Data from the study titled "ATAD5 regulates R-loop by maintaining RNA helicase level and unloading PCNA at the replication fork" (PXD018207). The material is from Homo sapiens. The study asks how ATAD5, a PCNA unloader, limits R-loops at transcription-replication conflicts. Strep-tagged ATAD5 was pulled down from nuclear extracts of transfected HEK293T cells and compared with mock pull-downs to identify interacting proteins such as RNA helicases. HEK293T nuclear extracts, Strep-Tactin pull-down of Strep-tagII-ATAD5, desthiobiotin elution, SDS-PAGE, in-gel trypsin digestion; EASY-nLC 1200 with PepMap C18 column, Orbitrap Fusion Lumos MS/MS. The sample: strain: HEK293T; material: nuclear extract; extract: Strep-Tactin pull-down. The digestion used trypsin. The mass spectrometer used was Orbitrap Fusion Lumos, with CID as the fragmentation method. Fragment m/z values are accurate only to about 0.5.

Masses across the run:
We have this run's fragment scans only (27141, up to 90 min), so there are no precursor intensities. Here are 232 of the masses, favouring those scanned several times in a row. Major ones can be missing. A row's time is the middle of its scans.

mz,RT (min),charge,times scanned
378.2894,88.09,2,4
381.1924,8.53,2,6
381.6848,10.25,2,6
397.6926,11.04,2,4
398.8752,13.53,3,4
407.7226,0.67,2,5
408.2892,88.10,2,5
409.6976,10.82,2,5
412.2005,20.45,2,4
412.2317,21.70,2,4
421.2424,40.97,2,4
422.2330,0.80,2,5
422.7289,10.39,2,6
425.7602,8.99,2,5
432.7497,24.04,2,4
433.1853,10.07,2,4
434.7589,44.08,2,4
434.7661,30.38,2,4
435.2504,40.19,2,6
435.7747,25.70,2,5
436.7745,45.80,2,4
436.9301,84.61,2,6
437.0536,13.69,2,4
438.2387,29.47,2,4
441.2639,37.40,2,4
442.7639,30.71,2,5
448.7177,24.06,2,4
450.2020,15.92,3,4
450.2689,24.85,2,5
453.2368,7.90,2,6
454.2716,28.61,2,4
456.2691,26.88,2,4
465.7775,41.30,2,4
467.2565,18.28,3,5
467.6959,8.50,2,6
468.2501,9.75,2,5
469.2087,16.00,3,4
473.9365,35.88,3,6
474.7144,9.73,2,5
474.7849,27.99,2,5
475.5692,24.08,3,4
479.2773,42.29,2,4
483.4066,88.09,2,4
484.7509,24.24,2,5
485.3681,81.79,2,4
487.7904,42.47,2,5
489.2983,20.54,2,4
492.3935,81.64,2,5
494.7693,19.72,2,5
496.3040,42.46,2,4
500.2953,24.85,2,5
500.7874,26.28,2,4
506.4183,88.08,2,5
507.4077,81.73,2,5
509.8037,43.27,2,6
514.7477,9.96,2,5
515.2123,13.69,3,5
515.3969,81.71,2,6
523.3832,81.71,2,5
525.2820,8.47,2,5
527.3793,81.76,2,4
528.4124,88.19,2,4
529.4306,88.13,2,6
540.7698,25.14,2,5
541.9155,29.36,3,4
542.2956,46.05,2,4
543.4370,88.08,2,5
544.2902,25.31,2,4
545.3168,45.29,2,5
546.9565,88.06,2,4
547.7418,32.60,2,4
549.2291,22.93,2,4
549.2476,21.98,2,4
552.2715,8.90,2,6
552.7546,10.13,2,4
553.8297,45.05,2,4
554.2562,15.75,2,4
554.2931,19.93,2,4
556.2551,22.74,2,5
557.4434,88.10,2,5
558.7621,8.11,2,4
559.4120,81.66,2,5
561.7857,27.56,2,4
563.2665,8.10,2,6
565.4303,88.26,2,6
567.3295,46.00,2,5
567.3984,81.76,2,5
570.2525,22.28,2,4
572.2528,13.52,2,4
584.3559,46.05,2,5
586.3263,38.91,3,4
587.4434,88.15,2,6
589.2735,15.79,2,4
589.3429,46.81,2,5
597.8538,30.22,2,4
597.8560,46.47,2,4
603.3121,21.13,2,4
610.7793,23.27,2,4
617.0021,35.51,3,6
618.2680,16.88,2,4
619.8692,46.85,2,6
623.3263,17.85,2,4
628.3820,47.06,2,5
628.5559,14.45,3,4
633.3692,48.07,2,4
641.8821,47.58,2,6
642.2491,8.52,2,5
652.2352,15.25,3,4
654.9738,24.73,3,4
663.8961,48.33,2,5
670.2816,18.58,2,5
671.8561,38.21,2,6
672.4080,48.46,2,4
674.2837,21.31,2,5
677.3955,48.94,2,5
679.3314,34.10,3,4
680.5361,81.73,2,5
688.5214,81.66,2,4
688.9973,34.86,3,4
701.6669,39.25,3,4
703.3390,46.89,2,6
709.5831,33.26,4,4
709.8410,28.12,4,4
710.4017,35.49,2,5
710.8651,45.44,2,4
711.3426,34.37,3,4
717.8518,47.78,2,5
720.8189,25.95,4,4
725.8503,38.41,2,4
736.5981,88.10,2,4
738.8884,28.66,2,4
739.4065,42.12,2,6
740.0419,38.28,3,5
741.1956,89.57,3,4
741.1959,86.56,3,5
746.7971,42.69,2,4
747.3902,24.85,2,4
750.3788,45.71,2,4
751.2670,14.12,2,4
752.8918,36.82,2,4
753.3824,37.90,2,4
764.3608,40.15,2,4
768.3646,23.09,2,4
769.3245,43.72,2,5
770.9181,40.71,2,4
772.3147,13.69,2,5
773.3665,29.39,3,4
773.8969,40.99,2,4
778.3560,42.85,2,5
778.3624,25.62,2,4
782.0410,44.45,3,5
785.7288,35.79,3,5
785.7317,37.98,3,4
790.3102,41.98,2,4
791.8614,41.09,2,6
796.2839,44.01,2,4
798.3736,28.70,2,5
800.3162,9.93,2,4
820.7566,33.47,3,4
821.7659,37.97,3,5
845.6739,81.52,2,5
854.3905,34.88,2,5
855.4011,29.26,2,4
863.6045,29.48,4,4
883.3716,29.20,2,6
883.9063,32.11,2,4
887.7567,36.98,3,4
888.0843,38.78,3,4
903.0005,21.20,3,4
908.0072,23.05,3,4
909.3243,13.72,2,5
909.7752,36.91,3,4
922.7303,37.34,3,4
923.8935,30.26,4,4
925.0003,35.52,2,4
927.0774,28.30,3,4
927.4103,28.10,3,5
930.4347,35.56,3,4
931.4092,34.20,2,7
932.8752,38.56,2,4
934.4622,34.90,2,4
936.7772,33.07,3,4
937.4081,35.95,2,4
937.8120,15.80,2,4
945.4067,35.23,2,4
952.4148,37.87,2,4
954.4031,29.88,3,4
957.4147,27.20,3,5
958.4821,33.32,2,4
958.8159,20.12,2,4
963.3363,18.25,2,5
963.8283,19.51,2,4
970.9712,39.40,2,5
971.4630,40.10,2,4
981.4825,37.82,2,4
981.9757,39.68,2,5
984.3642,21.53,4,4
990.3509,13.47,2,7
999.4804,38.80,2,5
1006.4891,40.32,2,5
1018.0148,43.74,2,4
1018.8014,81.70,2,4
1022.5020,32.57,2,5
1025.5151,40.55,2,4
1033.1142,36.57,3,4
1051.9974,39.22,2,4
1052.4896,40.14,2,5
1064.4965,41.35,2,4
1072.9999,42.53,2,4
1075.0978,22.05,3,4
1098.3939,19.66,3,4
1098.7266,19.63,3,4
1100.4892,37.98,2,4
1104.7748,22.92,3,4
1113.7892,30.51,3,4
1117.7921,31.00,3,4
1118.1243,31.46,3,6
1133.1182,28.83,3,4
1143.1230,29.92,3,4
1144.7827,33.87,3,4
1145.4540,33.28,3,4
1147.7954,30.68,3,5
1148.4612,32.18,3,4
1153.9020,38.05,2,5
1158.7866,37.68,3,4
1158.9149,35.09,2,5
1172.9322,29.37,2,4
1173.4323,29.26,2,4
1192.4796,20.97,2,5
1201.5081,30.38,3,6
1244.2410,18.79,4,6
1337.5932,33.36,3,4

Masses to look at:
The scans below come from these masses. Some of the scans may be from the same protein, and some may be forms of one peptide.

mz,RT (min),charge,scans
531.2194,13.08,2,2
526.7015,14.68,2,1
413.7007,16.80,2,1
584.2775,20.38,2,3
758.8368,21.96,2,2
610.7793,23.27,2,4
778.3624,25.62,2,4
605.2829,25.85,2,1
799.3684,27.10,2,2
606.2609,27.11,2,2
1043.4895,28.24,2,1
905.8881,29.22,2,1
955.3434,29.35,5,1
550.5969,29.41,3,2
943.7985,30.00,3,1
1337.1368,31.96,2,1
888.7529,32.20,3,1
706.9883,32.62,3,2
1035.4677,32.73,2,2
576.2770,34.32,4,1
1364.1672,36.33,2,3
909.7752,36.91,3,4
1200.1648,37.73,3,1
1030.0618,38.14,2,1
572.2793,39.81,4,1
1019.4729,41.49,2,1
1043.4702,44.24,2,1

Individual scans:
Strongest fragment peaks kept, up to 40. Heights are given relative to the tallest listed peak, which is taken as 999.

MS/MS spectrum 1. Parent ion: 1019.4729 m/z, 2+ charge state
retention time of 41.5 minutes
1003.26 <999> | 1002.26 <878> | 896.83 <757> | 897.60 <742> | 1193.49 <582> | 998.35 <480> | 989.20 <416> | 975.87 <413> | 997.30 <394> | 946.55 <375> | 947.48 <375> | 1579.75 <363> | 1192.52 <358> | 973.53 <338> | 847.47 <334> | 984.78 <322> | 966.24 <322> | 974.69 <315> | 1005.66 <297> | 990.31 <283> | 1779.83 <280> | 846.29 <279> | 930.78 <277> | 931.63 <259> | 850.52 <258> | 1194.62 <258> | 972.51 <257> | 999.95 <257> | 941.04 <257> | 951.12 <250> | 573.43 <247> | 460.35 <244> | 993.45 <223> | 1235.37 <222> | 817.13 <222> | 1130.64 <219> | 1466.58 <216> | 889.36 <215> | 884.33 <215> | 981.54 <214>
Fragment ions: 460.35 y4+, 573.43 y5+ +I, 846.29 y7+ +C(cam)I, 896.83 y15++, 1192.52 b10+, 946.55 b8+ or b16++
Proposed peptide: MDNSRDLNMDC(cam)IIAEIK
Conf.: high
Alternative assignments: none
From: Keratin, type II cuticular Hb5 (KRT85, P78386) (or a close relative), a common contaminant

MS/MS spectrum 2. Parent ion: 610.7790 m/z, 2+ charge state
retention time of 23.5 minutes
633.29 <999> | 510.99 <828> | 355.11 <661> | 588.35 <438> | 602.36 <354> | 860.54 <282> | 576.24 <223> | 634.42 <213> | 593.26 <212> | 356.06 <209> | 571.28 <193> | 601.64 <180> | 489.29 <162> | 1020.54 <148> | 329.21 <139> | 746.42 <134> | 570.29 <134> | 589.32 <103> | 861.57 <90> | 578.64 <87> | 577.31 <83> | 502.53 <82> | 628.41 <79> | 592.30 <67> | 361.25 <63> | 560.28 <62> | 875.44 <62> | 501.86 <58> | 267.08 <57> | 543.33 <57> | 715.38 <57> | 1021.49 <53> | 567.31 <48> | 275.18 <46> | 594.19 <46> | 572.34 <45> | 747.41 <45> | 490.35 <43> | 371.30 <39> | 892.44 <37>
Fragment ions: 329.21 y3+ +GPR, 489.29 y4+ +C(cam), 576.24 y5+ +S, 633.29 y6+ +G, 746.42 y7+ +L, 860.54 y8+ +N, 1020.54 y9+ +C(cam), 510.99 y9++, 567.31 y10++ +L, 361.25 b3+ +SLC(cam), 588.35 b5+ +NL, 892.44 b8+ +GSC(cam), 501.86 y9-H2O++, 570.29 b5-H2O+, 571.28 b5-NH3+, 628.41 b6-NH3+, 715.38 b7-NH3+, 875.44 b8-NH3+, 560.28 a5+, 601.64 prec-H2O++, 490.35 y4+ iso1, 572.34 b5-NH3+ iso1, 577.31 y5+ iso1, 589.32 b5+ iso1, 634.42 y6+ iso1, 747.41 y7+ iso1, 861.57 y8+ iso1, 1021.49 y9+ iso1
Proposed peptide: SLC(cam)NLGSC(cam)GPR
Conf.: very high
Alternative assignments: none
From: Keratin, type II cuticular Hb5 (KRT85, P78386) (or a close relative), a common contaminant

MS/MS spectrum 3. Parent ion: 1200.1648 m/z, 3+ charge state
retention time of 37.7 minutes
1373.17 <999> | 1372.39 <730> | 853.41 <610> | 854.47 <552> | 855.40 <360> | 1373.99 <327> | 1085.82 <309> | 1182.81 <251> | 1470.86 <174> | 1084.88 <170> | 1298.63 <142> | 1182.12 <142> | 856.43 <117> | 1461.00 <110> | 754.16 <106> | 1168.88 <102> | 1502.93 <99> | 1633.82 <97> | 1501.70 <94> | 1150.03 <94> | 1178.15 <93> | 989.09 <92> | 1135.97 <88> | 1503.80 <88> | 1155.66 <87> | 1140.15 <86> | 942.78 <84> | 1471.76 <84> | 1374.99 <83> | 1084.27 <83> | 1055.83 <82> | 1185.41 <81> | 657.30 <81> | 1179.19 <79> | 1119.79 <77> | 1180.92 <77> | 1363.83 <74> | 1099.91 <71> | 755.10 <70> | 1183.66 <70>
Fragment ions: none
Proposed peptide: unidentified

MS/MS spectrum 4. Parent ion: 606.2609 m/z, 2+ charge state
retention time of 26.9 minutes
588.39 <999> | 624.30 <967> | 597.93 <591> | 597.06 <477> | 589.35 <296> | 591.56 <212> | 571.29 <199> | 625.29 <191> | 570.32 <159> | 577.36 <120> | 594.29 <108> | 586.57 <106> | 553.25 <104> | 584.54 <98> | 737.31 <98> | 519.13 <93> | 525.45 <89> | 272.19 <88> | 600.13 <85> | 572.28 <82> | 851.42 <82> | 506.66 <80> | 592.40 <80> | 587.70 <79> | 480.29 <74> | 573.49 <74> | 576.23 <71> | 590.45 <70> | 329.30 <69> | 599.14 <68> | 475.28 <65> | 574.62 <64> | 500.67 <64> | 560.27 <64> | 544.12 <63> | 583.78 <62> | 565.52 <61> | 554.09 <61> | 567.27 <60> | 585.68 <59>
Relative to scan 2, this peptide measures about 9.04 Da lighter. Recurring here: that scan's b5+ and y3+. Moved by the same mass: scan 2's y4+ to 480.29, y5+ to 567.27, y6+ to 624.30, y7+ to 737.31, y8+ to 851.42.
Fragment ions: 272.19 y2+ +PR, 329.30 y3+ +G, 480.29 y4+ +C(triox), 567.27 y5+ +S, 624.30 y6+ +G, 737.31 y7+ +L, 851.42 y8+ +N, 475.28 b4+, 588.39 b5+ +L, 570.32 b5-H2O+, 571.29 b5-NH3+, 560.27 a5+, 597.06 prec-H2O++, 572.28 b5-NH3+ iso1, 589.35 b5+ iso1, 625.29 y6+ iso1
Proposed peptide: SLC(cam)NLGSC(triox)GPR
Conf.: high
Alternative assignments: none
From: Keratin, type II cuticular Hb5 (KRT85, P78386) (or a close relative), a common contaminant

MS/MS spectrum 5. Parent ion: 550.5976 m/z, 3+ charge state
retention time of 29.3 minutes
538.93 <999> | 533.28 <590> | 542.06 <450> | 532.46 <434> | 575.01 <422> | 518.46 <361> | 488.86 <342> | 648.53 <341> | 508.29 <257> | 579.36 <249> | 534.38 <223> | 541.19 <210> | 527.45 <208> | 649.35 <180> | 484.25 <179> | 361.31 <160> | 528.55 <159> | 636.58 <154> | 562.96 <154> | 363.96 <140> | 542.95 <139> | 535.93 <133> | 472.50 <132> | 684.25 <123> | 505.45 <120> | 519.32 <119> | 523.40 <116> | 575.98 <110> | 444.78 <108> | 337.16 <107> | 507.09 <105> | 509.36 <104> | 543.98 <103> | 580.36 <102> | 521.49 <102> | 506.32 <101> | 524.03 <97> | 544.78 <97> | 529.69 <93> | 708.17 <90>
Fragment ions: 361.31 y3+ +SVR, 508.29 y4+ +F, 579.36 y5+ +A, 575.01 y10++, 648.53 y11++ +F, 488.86 y13+++ +PA, 337.16 b4-H2O+, 484.25 b5-H2O+, 509.36 y4+ iso1, 580.36 y5+ iso1
Proposed peptide: EGPAFHPSTM(ox)AFSVR
Conf.: very high
Alternative assignments: none
From: Desmoglein-4 (DSG4, Q86SJ6)

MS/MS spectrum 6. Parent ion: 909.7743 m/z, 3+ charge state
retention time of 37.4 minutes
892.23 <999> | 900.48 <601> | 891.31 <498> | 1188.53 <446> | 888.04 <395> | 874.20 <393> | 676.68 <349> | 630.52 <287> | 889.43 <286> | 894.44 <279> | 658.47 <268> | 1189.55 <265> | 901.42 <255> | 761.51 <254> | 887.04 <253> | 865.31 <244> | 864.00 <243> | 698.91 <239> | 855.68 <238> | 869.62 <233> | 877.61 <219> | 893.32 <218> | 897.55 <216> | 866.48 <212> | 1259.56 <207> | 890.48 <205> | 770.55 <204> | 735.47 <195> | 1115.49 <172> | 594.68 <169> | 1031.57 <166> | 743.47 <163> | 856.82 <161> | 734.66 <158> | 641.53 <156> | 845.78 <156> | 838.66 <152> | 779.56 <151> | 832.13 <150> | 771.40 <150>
Fragment ions: 658.47 y5+, 889.43 y7+ +C(cam)A, 1188.53 y10+ +PDS, 1259.56 y11+ +A, 630.52 y11++, 770.55 b17++, 894.44 b10-H2O+, 676.68 b15-H2O++, 761.51 b17-H2O++, 890.48 y7+ iso1, 1189.55 y10+ iso1
Proposed peptide: QITSGPSAIGGSITVVAPDSC(cam)APC(cam)Q(deam)PR
Conf.: low
Alternative assignments: none
From: Keratin, type II cuticular Hb5 (KRT85, P78386) (or a close relative), a common contaminant, if the peptide is right

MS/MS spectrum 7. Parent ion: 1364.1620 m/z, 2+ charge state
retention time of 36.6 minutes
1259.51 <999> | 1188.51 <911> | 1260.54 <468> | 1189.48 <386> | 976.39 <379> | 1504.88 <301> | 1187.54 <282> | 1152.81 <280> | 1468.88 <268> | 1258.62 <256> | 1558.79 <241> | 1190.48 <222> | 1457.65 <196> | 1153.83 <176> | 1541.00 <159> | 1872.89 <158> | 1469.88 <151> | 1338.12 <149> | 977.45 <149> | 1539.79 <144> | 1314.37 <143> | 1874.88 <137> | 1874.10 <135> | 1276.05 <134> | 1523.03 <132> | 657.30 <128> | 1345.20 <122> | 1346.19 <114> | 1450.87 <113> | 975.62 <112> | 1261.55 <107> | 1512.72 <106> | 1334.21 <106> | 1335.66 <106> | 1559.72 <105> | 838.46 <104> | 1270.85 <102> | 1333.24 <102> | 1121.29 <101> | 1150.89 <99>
Fragment ions: 976.39 y8+, 1188.51 y10+ +PD, 1259.51 y11+ +A, 1457.65 y13+ +VV, 1558.79 y14+ +T, 1872.89 y18+, 1121.29 y22++, 1468.88 b16+, 1539.79 b17+ +A, 838.46 b9-NH3+, 1450.87 b16-H2O+, 977.45 y8+ iso1, 1189.48 y10+ iso1, 1260.54 y11+ iso1, 1469.88 b16+ iso1, 1559.72 y14+ iso1
Proposed peptide: QITSGPSAIGGSITVVAPDSC(cam)APC(cam)Q(deam)PR
Conf.: low
Alternative assignments: none
From: Keratin, type II cuticular Hb5 (KRT85, P78386) (or a close relative), a common contaminant, if the peptide is right

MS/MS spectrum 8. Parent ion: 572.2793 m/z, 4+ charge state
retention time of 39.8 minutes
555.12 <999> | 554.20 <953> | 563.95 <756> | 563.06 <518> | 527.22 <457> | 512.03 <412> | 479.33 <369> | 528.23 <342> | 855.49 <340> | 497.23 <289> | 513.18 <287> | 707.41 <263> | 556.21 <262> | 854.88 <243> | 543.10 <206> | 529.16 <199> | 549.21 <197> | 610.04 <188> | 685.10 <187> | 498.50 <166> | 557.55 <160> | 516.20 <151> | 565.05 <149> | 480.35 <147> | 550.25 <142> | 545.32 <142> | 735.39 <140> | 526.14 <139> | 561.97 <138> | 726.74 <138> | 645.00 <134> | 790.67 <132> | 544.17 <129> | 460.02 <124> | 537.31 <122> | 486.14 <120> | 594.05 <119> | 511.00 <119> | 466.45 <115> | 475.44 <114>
Fragment ions: 479.33 y4+, 707.41 y6+ +EV, 516.20 b9++, 645.00 b11++ +KE, 790.67 b13++ +YQ, 854.88 b14++ +E, 685.10 y11++ or b17+++, 480.35 y4+ iso1
Proposed peptide: AKQDMAC(cam)LLKEYQEVMNSK
Conf.: high
Alternative assignments: none
From: Keratin, type II cuticular Hb5 (KRT85, P78386) (or a close relative), a common contaminant

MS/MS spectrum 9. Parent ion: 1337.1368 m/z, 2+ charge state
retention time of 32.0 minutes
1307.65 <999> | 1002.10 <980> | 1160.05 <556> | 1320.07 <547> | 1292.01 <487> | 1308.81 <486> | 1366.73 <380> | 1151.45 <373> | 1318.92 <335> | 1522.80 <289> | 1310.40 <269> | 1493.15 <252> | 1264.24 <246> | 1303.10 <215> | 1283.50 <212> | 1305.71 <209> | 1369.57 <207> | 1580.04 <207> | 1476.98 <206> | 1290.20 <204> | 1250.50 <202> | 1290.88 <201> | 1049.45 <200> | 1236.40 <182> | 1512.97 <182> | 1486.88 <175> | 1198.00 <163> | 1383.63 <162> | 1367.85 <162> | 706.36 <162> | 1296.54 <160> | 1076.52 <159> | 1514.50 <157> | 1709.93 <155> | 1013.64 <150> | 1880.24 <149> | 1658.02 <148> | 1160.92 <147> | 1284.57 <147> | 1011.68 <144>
Fragment ions: 1151.45 y11+, 1250.50 y12+ +V, 1307.65 y13+ +G, 1709.93 y16+ +LC(cam)E, 1002.10 y18++ +HR, 1366.73 b11+, 1522.80 b13+ +GV, 1076.52 y10-H2O+, 1308.81 y13+ iso1, 1367.85 b11+ iso1
Proposed peptide: LLEGEEHRLC(cam)EGVGSVNVC(cam)VSSSR
Conf.: high
Alternative assignments: none
From: Keratin, type II cuticular Hb5 (KRT85, P78386) (or a close relative), a common contaminant

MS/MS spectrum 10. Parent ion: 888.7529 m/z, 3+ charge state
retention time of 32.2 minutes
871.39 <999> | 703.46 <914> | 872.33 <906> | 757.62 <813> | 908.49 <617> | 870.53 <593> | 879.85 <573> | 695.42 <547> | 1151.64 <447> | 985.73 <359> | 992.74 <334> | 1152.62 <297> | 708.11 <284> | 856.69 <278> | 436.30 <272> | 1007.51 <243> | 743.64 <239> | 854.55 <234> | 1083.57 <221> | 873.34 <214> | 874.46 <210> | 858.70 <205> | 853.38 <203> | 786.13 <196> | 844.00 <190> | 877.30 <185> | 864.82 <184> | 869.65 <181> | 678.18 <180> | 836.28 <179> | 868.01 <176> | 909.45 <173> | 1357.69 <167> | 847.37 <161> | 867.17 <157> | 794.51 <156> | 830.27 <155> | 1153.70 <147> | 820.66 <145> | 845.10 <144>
Fragment ions: 436.30 y4+, 695.42 y6+ +C(cam)V, 908.49 y8+ +NV, 1007.51 y9+ +V, 1151.64 y11+ +GS, 1357.69 b11+, 708.11 b12++ +G, 757.62 b13++ +V, 786.13 b14++ +G, 985.73 b18++, 820.66 b15-H2O++, 794.51 y7+ or y15++, 909.45 y8+ iso1, 1152.62 y11+ iso1
Proposed peptide: LLEGEEHRLC(triox)EGVGSVNVC(cam)VSSSR
Conf.: very low
Alternative assignments: none
From: Keratin, type II cuticular Hb5 (KRT85, P78386) (or a close relative), a common contaminant, if the peptide is right

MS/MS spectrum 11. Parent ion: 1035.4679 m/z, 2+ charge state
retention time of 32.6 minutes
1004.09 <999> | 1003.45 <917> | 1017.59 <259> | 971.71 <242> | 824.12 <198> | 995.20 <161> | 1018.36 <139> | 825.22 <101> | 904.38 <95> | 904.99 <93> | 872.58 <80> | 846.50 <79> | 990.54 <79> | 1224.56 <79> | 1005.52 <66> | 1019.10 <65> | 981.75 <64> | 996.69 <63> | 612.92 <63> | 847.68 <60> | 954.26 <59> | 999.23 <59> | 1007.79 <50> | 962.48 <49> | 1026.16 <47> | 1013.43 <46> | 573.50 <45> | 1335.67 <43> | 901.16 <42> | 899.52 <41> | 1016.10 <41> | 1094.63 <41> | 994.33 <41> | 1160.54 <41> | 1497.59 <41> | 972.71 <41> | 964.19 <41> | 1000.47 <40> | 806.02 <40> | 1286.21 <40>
Against scan 1, this peptide measures about 31.99 Da heavier. Shared peaks include that scan's y5+ and y7+. Shifted by that mass: that scan's b10+ to 1224.56.
Fragment ions: 573.50 y5+, 846.50 y7+ +C(cam)I, 1335.67 y11+, 904.38 y15++, 962.48 b8+, 1224.56 b10+ +M(ox)D, 1497.59 b12+ +C(cam)I
Proposed peptide: M(ox)DNSRDLNM(ox)DC(cam)IIAEIK
Conf.: high
Alternative assignments: none
From: Keratin, type II cuticular Hb5 (KRT85, P78386) (or a close relative), a common contaminant

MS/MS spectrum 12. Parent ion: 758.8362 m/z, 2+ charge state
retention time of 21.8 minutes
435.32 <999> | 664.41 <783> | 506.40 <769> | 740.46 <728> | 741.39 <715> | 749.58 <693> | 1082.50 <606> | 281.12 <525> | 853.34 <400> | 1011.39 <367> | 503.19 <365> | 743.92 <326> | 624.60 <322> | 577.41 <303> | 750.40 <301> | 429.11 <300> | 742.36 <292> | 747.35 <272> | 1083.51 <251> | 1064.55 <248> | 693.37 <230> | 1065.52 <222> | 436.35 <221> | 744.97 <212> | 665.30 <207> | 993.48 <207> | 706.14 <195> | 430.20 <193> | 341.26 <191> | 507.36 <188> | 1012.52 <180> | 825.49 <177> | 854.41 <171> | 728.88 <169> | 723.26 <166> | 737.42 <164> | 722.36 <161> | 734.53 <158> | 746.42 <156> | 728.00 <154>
Fragment ions: 435.32 y3+ +PYR, 506.40 y4+ +A, 577.41 y5+ +A, 664.41 y6+ +S, 853.34 b7+, 1011.39 b9+ +SA, 1082.50 b10+ +A, 722.36 b6-H2O+, 723.26 b6-NH3+, 993.48 b9-H2O+, 1064.55 b10-H2O+, 749.58 prec-H2O++, 436.35 y3+ iso1, 507.36 y4+ iso1, 665.30 y6+ iso1, 854.41 b7+ iso1, 1012.52 b9+ iso1, 1083.51 b10+ iso1
Proposed peptide: TGNRC(triox)C(cam)ISAAPYR
Conf.: high
Alternative assignments: none
From: Keratin, type II cuticular Hb5 (KRT85, P78386) (or a close relative), a common contaminant

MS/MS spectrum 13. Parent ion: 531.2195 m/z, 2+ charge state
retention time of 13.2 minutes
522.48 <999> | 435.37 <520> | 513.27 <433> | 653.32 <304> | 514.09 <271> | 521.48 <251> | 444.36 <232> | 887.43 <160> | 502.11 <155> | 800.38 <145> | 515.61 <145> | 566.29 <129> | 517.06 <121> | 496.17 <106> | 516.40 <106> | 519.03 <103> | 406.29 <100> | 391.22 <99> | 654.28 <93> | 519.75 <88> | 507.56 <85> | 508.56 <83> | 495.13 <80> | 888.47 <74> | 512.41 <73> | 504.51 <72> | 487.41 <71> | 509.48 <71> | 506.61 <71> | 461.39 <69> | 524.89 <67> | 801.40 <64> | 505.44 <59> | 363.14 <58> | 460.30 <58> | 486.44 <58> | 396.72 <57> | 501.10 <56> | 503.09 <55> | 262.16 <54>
Fragment ions: 406.29 y4+, 566.29 y5+ +C(cam), 653.32 y6+ +S, 887.43 y8+ +SF, 444.36 y8++, 496.17 b5+, 435.37 y8-H2O++, 391.22 b4-H2O+, 800.38 y7+ or b8+, 522.48 prec-H2O++, 654.28 y6+ iso1, 888.47 y8+ iso1
Proposed peptide: SSSFSC(cam)GSSR
Conf.: very high
Alternative assignments: none
From: Keratin, type II cuticular Hb5 (KRT85, P78386) (or a close relative), a common contaminant

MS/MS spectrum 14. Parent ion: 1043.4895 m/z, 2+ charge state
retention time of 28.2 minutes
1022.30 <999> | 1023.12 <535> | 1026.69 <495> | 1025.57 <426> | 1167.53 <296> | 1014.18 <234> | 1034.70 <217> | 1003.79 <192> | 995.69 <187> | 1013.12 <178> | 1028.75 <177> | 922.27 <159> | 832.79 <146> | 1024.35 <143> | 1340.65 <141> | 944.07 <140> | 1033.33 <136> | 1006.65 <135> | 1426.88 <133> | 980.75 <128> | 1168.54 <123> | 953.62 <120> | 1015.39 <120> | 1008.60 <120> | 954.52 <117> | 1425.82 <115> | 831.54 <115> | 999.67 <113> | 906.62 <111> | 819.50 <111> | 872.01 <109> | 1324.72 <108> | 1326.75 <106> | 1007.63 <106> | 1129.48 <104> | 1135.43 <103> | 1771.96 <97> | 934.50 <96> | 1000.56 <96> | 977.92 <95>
Fragment ions: 819.50 y8+, 906.62 y9+ +S, 1324.72 y12+ +RN(deam)F, 1425.82 y13+ +T, 1033.33 b10+, 1771.96 b17+, 1034.70 prec-H2O++
Proposed peptide: ISSGC(cam)GVTRN(deam)FSSC(cam)SAVAPK
Conf.: very low
Alternative assignments: ISSGC(cam)GVTR(cit)NFSSC(cam)SAVAPK - very low
The peaks do not settle the modification site.
From: Keratin, type II cuticular Hb5 (KRT85, P78386) (or a close relative), a common contaminant, if the peptide is right

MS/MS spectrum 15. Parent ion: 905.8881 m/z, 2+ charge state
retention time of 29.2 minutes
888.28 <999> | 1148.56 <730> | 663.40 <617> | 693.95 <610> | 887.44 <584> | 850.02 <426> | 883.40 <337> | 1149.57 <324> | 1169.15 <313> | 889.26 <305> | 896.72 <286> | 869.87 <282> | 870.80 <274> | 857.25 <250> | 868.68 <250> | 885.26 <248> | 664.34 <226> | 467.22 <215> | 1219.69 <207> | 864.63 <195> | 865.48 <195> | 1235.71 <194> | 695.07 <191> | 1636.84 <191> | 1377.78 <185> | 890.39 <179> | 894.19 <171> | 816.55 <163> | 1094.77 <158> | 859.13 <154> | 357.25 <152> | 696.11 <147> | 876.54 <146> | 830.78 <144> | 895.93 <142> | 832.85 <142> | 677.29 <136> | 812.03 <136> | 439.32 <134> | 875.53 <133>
Fragment ions: 1148.56 y9+, 1219.69 y10+ +A, 1377.78 y12+ +SA, 663.40 b6+, 1235.71 b11+, 1636.84 b14+ +SC(triox)Y, 664.34 b6+ iso1, 1149.57 y9+ iso1
Proposed peptide: C(cam)C(cam)ISAAPYRGVSC(triox)YR
Conf.: very low
Alternative assignments: none
From: Keratin, type II cuticular Hb5 (KRT85, P78386) (or a close relative), a common contaminant, if the peptide is right

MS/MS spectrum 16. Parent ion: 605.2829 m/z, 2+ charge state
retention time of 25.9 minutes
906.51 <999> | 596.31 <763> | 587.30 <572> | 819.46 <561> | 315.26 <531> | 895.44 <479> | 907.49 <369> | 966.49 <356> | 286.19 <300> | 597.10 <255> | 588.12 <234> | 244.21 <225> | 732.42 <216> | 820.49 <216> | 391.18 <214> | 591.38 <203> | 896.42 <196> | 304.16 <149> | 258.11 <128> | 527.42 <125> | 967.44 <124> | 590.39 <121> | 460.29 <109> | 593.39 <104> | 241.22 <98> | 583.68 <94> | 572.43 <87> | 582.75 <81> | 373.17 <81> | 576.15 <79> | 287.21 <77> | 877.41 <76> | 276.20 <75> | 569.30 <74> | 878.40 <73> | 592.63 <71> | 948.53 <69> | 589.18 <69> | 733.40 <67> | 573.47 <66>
Fragment ions: 244.21 y2+ +PK, 315.26 y3+ +A, 572.43 y6+ +SAV, 732.42 y7+ +C(cam), 819.46 y8+ +S, 906.51 y9+ +S, 527.42 y10++ +F, 304.16 b2+ +(ac)-NF, 391.18 b3+ +S, 895.44 b8+, 966.49 b9+ +A, 286.19 b2-H2O+, 373.17 b3-H2O+, 460.29 b4-H2O+, 877.41 b8-H2O+, 948.53 b9-H2O+, 276.20 a2+, 596.31 prec-H2O++, 733.40 y7+ iso1, 820.49 y8+ iso1, 896.42 b8+ iso1, 907.49 y9+ iso1, 967.44 b9+ iso1
Proposed peptide: (ac)-NFSSC(cam)SAVAPK
Conf.: moderate
Alternative assignments: none
From: Keratin, type II cuticular Hb5 (KRT85, P78386) (or a close relative), a common contaminant, if the peptide is right

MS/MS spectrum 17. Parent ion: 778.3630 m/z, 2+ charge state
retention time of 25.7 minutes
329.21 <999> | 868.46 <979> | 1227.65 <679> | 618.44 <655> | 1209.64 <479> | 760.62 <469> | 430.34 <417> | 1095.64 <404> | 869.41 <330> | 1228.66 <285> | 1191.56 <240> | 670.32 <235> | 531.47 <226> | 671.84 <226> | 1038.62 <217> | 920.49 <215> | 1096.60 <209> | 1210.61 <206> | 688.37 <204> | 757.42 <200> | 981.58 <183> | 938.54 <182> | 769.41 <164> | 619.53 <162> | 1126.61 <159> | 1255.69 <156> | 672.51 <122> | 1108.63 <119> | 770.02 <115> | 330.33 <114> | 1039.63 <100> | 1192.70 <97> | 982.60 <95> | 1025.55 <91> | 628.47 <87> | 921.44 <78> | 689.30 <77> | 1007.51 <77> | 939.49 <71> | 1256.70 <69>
Fragment ions: 329.21 y3+ +PGR, 430.34 y4+ +T, 531.47 y5+ +T, 618.44 y6+ +S, 868.46 y8+ +SY, 981.58 y9+ +L, 1038.62 y10+ +G, 1095.64 y11+ +G, 1255.69 y12+ +C(cam), 628.47 y12++, 671.84 y13++ +S, 688.37 b8+, 938.54 b10+ +SY, 1025.55 b11+ +S, 1126.61 b12+ +T, 1227.65 b13+ +T, 670.32 b8-H2O+, 757.42 b9-H2O+, 920.49 b10-H2O+, 1007.51 b11-H2O+, 1108.63 b12-H2O+, 1209.64 b13-H2O+, 769.41 prec-H2O++, 619.53 y6+ iso1, 689.30 b8+ iso1, 869.41 y8+ iso1, 939.49 b10+ iso1, 982.60 y9+ iso1, 1039.63 y10+ iso1, 1096.60 y11+ iso1, 1210.61 b13-H2O+ iso1, 1228.66 b13+ iso1, 1256.70 y12+ iso1
Proposed peptide: GGVSC(cam)GGLSYSTTPGR
Conf.: very high
Alternative assignments: none
From: Keratin, type II cuticular Hb5 (KRT85, P78386) (or a close relative), a common contaminant

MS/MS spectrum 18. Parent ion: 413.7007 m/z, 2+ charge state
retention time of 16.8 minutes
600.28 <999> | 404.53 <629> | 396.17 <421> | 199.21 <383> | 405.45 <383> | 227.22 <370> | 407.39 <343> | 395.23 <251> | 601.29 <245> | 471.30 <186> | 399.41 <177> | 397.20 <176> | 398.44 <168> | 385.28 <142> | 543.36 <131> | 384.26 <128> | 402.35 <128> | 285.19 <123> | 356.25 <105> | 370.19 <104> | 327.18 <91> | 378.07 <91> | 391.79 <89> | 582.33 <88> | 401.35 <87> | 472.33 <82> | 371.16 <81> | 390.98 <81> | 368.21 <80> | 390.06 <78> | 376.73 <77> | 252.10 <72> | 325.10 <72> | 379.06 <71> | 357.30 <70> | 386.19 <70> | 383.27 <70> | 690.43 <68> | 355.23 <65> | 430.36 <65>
Fragment ions: 285.19 y2+ +EH, 471.30 y4+ +GE, 600.28 y5+ +E, 227.22 b2+ +LL, 356.25 b3+ +E, 396.17 y3-H2O+, 395.23 b4-H2O+, 199.21 a2+, 385.28 a4+, 404.53 prec-H2O++, 601.29 y5+ iso1
Proposed peptide: LLEGEEH
Conf.: high
Alternative assignments: none
From: Keratin, type II cuticular Hb5 (KRT85, P78386) (or a close relative), a common contaminant

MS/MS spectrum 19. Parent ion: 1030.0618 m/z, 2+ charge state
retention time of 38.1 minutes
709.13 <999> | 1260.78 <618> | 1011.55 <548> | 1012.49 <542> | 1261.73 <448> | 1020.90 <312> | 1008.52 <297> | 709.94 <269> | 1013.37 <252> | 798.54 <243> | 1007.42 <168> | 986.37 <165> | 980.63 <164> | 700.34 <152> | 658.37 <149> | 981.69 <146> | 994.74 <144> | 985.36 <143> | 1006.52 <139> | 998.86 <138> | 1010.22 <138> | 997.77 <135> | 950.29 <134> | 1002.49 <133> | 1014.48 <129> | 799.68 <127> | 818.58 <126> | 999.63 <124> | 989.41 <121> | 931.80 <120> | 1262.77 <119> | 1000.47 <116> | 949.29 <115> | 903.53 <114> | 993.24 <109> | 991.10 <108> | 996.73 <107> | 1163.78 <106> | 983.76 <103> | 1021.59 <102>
Fragment ions: 903.53 y8+, 1163.78 y10+ +PY, 1260.78 y11+ +P, 709.13 y12++ +R, 798.54 b8+, 1020.90 prec-H2O++, 799.68 b8+ iso1, 1261.73 y11+ iso1
Proposed peptide: ISGVGIDRPPYGVFTINPR at M+1
Conf.: low
Alternative assignments: none
From: Desmoglein-4 (DSG4, Q86SJ6), if the peptide is right

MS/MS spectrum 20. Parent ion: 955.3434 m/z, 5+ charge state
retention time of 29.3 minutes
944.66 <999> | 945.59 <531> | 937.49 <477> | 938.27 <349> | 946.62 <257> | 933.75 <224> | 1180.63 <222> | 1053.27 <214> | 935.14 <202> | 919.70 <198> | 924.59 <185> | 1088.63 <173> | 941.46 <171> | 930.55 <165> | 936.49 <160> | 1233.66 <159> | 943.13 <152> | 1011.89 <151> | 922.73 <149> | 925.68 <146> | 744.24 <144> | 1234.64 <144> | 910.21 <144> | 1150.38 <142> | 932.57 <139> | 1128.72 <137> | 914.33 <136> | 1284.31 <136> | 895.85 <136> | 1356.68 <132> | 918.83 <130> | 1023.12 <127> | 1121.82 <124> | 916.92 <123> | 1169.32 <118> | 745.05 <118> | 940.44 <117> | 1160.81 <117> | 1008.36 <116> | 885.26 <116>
Fragment ions: none
Proposed peptide: unassigned

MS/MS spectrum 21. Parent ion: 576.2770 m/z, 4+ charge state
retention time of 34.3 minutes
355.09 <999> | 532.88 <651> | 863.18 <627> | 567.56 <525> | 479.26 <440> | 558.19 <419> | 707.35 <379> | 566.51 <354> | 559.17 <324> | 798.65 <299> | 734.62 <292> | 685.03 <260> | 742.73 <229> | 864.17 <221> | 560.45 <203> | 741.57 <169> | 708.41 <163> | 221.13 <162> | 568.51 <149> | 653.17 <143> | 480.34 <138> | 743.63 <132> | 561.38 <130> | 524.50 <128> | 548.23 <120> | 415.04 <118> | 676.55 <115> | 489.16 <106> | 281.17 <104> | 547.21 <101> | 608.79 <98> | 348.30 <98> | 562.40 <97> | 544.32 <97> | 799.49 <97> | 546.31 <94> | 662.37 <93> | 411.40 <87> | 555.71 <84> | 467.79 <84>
Against scan 8, the neutral mass is about 15.99 Da heavier. Recurring here: scan 8's y4+ and y6+. Moved by the same mass, divided by the ion's charge: that scan's b9++ to 524.50, b13++ to 798.65, b14++ to 863.18.
Fragment ions: 348.30 y3+ +NSK, 479.26 y4+ +M, 707.35 y6+ +EV, 685.03 y11++, 741.57 y12++ +L, 548.23 y13+++ +C(cam), 411.40 b7++, 467.79 b8++ +L, 524.50 b9++ +L, 734.62 b12++ +KEY, 798.65 b13++ +Q, 532.88 b13+++, 863.18 b14++ +E, 608.79 b15+++ +V, 653.17 b11++ or y16-H2O+++, 480.34 y4+ iso1, 708.41 y6+ iso1
Proposed peptide: AKQDM(ox)AC(cam)LLKEYQEVMNSK
Conf.: very high
Alternative assignments: none
From: Keratin, type II cuticular Hb5 (KRT85, P78386) (or a close relative), a common contaminant

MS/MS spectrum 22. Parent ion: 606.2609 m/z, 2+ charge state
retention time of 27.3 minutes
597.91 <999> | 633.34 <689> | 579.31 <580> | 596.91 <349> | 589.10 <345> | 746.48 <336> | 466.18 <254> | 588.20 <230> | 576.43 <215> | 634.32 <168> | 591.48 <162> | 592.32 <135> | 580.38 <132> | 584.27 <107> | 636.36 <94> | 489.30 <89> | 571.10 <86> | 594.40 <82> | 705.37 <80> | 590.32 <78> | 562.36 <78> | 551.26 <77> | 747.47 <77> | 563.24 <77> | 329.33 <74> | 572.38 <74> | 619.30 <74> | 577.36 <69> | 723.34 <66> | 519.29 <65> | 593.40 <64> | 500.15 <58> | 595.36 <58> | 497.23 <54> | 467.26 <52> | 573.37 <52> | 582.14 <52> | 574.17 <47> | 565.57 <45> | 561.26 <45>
Compared with scan 2, the neutral mass is about 9.04 Da lighter. Recurring here: that scan's y3+, y4+, y5+, y6+ and y7+. Shifted by that mass: that scan's b5+ to 579.31.
Fragment ions: 329.33 y3+ +GPR, 489.30 y4+ +C(cam), 576.43 y5+ +S, 633.34 y6+ +G, 746.48 y7+ +L, 466.18 b4+, 579.31 b5+ +L, 636.36 b6+ +G, 723.34 b7+ +S, 561.26 b5-H2O+, 562.36 b5-NH3+, 619.30 b6-NH3+, 705.37 b7-H2O+, 596.91 prec-H2O++, 467.26 b4+ iso1, 577.36 y5+ iso1, 580.38 b5+ iso1, 634.32 y6+ iso1, 747.47 y7+ iso1
Proposed peptide: SLC(triox)NLGSC(cam)GPR
Conf.: moderate
Alternative assignments: none
From: Keratin, type II cuticular Hb5 (KRT85, P78386) (or a close relative), a common contaminant, if the peptide is right

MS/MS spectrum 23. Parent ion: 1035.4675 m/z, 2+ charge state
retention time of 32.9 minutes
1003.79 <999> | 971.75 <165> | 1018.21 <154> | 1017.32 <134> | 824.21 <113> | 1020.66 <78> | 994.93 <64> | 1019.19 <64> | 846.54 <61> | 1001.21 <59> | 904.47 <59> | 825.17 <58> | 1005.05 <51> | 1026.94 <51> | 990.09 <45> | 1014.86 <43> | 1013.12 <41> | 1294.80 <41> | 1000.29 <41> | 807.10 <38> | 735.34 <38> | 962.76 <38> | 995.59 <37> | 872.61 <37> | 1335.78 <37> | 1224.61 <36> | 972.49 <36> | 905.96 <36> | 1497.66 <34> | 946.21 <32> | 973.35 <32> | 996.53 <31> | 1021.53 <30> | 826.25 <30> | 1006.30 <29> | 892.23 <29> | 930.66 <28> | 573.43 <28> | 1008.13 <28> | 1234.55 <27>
Same precursor as scan 11 and at about the same time. Shared peaks include that scan's b10+, b12+, y5+, y7+, y11+ and y15++.
Fragment ions: 573.43 y5+, 846.54 y7+ +C(cam)I, 1335.78 y11+, 904.47 y15++, 735.34 b6+, 1224.61 b10+, 1497.66 b12+ +C(cam)I
Proposed peptide: M(ox)DNSRDLNM(ox)DC(cam)IIAEIK
Conf.: high
Alternative assignments: none
From: Keratin, type II cuticular Hb5 (KRT85, P78386) (or a close relative), a common contaminant

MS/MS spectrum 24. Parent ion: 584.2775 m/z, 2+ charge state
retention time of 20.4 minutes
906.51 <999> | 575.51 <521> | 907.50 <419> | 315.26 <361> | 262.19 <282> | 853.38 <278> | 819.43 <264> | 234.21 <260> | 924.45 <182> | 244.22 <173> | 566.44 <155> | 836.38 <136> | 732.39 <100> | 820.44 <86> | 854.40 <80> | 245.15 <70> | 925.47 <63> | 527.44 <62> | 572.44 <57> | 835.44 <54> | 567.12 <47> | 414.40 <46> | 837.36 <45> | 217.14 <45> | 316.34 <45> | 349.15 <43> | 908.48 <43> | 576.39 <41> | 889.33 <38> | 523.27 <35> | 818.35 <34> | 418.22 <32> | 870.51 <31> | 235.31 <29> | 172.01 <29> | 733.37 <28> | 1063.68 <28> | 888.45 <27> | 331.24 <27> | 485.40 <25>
Fragment ions: 244.22 y2+ +PK, 315.26 y3+ +A, 414.40 y4+ +V, 485.40 y5+ +A, 572.44 y6+ +S, 732.39 y7+ +C(cam), 819.43 y8+ +S, 906.51 y9+ +S, 527.44 y10++ +F, 262.19 b2+ +NF, 349.15 b3+ +S, 853.38 b8+, 924.45 b9+ +A, 888.45 y9-H2O+, 331.24 b3-H2O+, 418.22 b4-H2O+, 835.44 b8-H2O+, 836.38 b8-NH3+, 234.21 a2+, 575.51 prec-H2O++, 733.37 y7+ iso1, 820.44 y8+ iso1, 837.36 b8-NH3+ iso1, 854.40 b8+ iso1, 907.50 y9+ iso1, 925.47 b9+ iso1
Proposed peptide: NFSSC(cam)SAVAPK
Conf.: very high
Alternative assignments: none
From: Keratin, type II cuticular Hb5 (KRT85, P78386) (or a close relative), a common contaminant

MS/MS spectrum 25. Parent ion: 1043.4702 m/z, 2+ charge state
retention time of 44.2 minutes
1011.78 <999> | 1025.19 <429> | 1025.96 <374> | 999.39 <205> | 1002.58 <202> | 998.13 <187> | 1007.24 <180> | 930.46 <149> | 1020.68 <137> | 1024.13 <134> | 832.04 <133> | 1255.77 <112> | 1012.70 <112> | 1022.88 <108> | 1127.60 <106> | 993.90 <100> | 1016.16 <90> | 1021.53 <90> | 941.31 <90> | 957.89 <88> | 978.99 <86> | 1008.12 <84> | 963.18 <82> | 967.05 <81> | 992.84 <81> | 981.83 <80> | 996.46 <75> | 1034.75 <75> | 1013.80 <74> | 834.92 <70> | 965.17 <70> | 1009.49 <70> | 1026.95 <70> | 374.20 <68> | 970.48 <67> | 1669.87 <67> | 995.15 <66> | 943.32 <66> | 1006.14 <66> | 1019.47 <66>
Fragment ions: 1127.60 y9+, 1255.77 y10+ +K, 930.46 y15++, 374.20 b3+ +(pyro)-QDM(ox), 970.48 b16++, 978.99 y16-H2O++, 941.31 b8-H2O+, 1034.75 prec-H2O++
Proposed peptide: (pyro)-QDM(ox)AC(cam)LLKEYQEVMNSK
Conf.: high
Alternative assignments: none
From: Keratin, type II cuticular Hb5 (KRT85, P78386) (or a close relative), a common contaminant

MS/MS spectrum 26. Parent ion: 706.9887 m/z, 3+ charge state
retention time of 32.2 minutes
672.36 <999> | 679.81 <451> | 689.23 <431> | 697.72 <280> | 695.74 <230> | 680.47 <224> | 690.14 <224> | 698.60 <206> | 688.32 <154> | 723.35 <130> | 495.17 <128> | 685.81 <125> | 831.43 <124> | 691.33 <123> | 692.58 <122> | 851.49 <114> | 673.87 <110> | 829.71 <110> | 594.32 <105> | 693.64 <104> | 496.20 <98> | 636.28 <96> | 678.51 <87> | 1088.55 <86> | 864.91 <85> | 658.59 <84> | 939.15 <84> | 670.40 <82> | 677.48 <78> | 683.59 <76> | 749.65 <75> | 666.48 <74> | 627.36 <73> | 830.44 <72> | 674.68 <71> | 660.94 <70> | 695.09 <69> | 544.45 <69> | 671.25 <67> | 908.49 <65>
Fragment ions: 495.17 y4+, 594.32 y5+ +V, 723.35 y6+ +E, 851.49 y7+ +Q, 636.28 y10++ +KEY, 749.65 y12++ +LL, 829.71 y13++ +C(cam), 864.91 y14++ +A, 627.36 y10-H2O++, 830.44 b7-H2O+, 831.43 b7-NH3+, 544.45 b9-H2O++
Proposed peptide: QDM(ox)AC(cam)LLKEYQEVM(ox)NSK
Conf.: very high
Alternative assignments: none
From: Keratin, type II cuticular Hb5 (KRT85, P78386) (or a close relative), a common contaminant

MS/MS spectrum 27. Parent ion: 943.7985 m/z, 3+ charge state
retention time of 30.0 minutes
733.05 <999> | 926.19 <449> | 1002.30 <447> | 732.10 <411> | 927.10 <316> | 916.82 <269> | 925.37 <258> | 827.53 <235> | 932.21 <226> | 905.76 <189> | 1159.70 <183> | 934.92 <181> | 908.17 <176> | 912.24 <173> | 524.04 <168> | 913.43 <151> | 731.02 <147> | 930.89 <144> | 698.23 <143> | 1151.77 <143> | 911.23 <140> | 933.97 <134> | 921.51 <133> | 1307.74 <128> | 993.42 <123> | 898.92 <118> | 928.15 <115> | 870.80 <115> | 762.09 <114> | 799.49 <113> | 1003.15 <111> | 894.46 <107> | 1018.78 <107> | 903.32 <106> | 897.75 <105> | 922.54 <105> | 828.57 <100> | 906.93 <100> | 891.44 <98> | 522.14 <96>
Against scan 9, the neutral mass is about 156.11 Da heavier. The peaks in common include that scan's y11+, y13+ and y18++.
Fragment ions: 1151.77 y11+, 1307.74 y13+ +GV, 1002.30 y18++, 1159.70 y21++ +GEE, 827.53 b7+, 762.09 b12++, 912.24 b16++, 1018.78 b18++ +VN, 891.44 y8-NH3+, 828.57 b7+ iso1
Proposed peptide: RLLEGEEHRLC(cam)EGVGSVNVC(cam)VSSSR
Conf.: high
Alternative assignments: none
From: Keratin, type II cuticular Hb5 (KRT85, P78386) (or a close relative), a common contaminant

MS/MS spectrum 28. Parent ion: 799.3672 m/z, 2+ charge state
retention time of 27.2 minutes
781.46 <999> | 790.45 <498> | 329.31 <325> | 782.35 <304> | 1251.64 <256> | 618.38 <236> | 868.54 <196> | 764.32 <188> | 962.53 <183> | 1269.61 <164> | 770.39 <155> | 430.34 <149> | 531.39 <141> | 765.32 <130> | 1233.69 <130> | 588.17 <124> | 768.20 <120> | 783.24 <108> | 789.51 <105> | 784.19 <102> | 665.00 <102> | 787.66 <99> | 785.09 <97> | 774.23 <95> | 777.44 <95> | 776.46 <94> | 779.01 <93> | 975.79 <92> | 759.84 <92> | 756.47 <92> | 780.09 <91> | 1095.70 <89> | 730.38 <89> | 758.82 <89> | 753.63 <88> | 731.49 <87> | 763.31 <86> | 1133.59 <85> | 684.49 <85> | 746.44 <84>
Fragment ions: 329.31 y3+ +PGR, 430.34 y4+ +T, 531.39 y5+ +T, 618.38 y6+ +S, 781.46 y7+ +Y, 868.54 y8+ +S, 1095.70 y11+ +GGL, 730.38 b8+, 1269.61 b13+, 962.53 b10-H2O+, 1251.64 b13-H2O+, 790.45 prec-H2O++, 782.35 y7+ iso1
Proposed peptide: (ac)-GGVSC(cam)GGLSYSTTPGR
Conf.: low
Alternative assignments: none
From: Keratin, type II cuticular Hb5 (KRT85, P78386) (or a close relative), a common contaminant, if the peptide is right

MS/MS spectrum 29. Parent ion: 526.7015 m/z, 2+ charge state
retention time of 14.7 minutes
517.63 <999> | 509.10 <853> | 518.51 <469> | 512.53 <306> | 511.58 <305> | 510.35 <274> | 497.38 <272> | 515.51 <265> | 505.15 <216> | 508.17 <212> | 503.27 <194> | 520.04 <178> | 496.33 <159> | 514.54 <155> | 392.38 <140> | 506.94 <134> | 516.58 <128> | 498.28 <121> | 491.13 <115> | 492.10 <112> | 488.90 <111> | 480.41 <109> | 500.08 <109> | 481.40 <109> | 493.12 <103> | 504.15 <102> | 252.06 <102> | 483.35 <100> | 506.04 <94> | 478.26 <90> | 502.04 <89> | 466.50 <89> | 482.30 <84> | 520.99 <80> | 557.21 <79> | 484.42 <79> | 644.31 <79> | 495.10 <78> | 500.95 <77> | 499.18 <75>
Fragment ions: 557.21 y5+, 644.31 y6+ +S, 483.35 y9++ +SSF, 496.33 b5+, 478.26 b5-H2O+, 517.63 prec-H2O++
Proposed peptide: SSSFSC(triox)GSSR
Conf.: very low
Alternative assignments: none
From: Keratin, type II cuticular Hb5 (KRT85, P78386) (or a close relative), a common contaminant, if the peptide is right

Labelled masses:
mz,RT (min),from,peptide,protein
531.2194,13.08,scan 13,SSSFSC(cam)GSSR,"KRT85 (or a close relative), a contaminant"
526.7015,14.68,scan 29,SSSFSC(triox)GSSR (only a guess),"KRT85 (or a close relative), a contaminant, if the peptide is right"
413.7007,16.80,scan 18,LLEGEEH,"KRT85 (or a close relative), a contaminant"
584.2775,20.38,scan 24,NFSSC(cam)SAVAPK,"KRT85 (or a close relative), a contaminant"
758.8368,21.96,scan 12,TGNRC(triox)C(cam)ISAAPYR,"KRT85 (or a close relative), a contaminant"
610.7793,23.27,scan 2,SLC(cam)NLGSC(cam)GPR,"KRT85 (or a close relative), a contaminant"
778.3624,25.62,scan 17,GGVSC(cam)GGLSYSTTPGR,"KRT85 (or a close relative), a contaminant"
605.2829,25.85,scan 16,(ac)-NFSSC(cam)SAVAPK (uncertain),"KRT85 (or a close relative), a contaminant, if the peptide is right"
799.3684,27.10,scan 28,(ac)-GGVSC(cam)GGLSYSTTPGR (only a guess),"KRT85 (or a close relative), a contaminant, if the peptide is right"
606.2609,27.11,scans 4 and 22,SLC(cam)NLGSC(triox)GPR,"KRT85 (or a close relative), a contaminant"
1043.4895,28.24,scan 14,ISSGC(cam)GVTRN(deam)FSSC(cam)SAVAPK (only a guess),"KRT85 (or a close relative), a contaminant, if the peptide is right"
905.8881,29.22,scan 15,C(cam)C(cam)ISAAPYRGVSC(triox)YR (only a guess),"KRT85 (or a close relative), a contaminant, if the peptide is right"
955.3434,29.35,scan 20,no label,-
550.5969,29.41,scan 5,EGPAFHPSTM(ox)AFSVR,DSG4
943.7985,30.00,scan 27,RLLEGEEHRLC(cam)EGVGSVNVC(cam)VSSSR,"KRT85 (or a close relative), a contaminant"
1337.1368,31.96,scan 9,LLEGEEHRLC(cam)EGVGSVNVC(cam)VSSSR,"KRT85 (or a close relative), a contaminant"
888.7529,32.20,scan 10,LLEGEEHRLC(triox)EGVGSVNVC(cam)VSSSR (only a guess),"KRT85 (or a close relative), a contaminant, if the peptide is right"
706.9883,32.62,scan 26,QDM(ox)AC(cam)LLKEYQEVM(ox)NSK,"KRT85 (or a close relative), a contaminant"
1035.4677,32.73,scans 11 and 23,M(ox)DNSRDLNM(ox)DC(cam)IIAEIK,"KRT85 (or a close relative), a contaminant"
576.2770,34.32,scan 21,AKQDM(ox)AC(cam)LLKEYQEVMNSK,"KRT85 (or a close relative), a contaminant"
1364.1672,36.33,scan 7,QITSGPSAIGGSITVVAPDSC(cam)APC(cam)Q(deam)PR (only a guess),"KRT85 (or a close relative), a contaminant, if the peptide is right"
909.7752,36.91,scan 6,QITSGPSAIGGSITVVAPDSC(cam)APC(cam)Q(deam)PR (uncertain),"KRT85 (or a close relative), a contaminant, if the peptide is right"
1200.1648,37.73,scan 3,no label,-
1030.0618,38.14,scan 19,ISGVGIDRPPYGVFTINPR at M+1 (uncertain),"DSG4, if the peptide is right"
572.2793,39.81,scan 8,AKQDMAC(cam)LLKEYQEVMNSK,"KRT85 (or a close relative), a contaminant"
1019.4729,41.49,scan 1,MDNSRDLNMDC(cam)IIAEIK,"KRT85 (or a close relative), a contaminant"
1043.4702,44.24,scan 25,(pyro)-QDM(ox)AC(cam)LLKEYQEVMNSK,"KRT85 (or a close relative), a contaminant"

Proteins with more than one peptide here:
- Scans 1, 2, 4, 8, 9, 11, 12, 13, 17, 18, 21, 23, 24, 25, 26 and 27: 11 peptides of Keratin, type II cuticular Hb5 (KRT85, P78386), a common contaminant. These scans cover residues 17-40, 55-65, 280-296, 395-413, 425-465 and 493-502 of its 507 residues. 3 of the peptides could also come from a close relative. Scans 6, 7, 10, 14, 15, 16, 22, 28 and 29 may belong here too.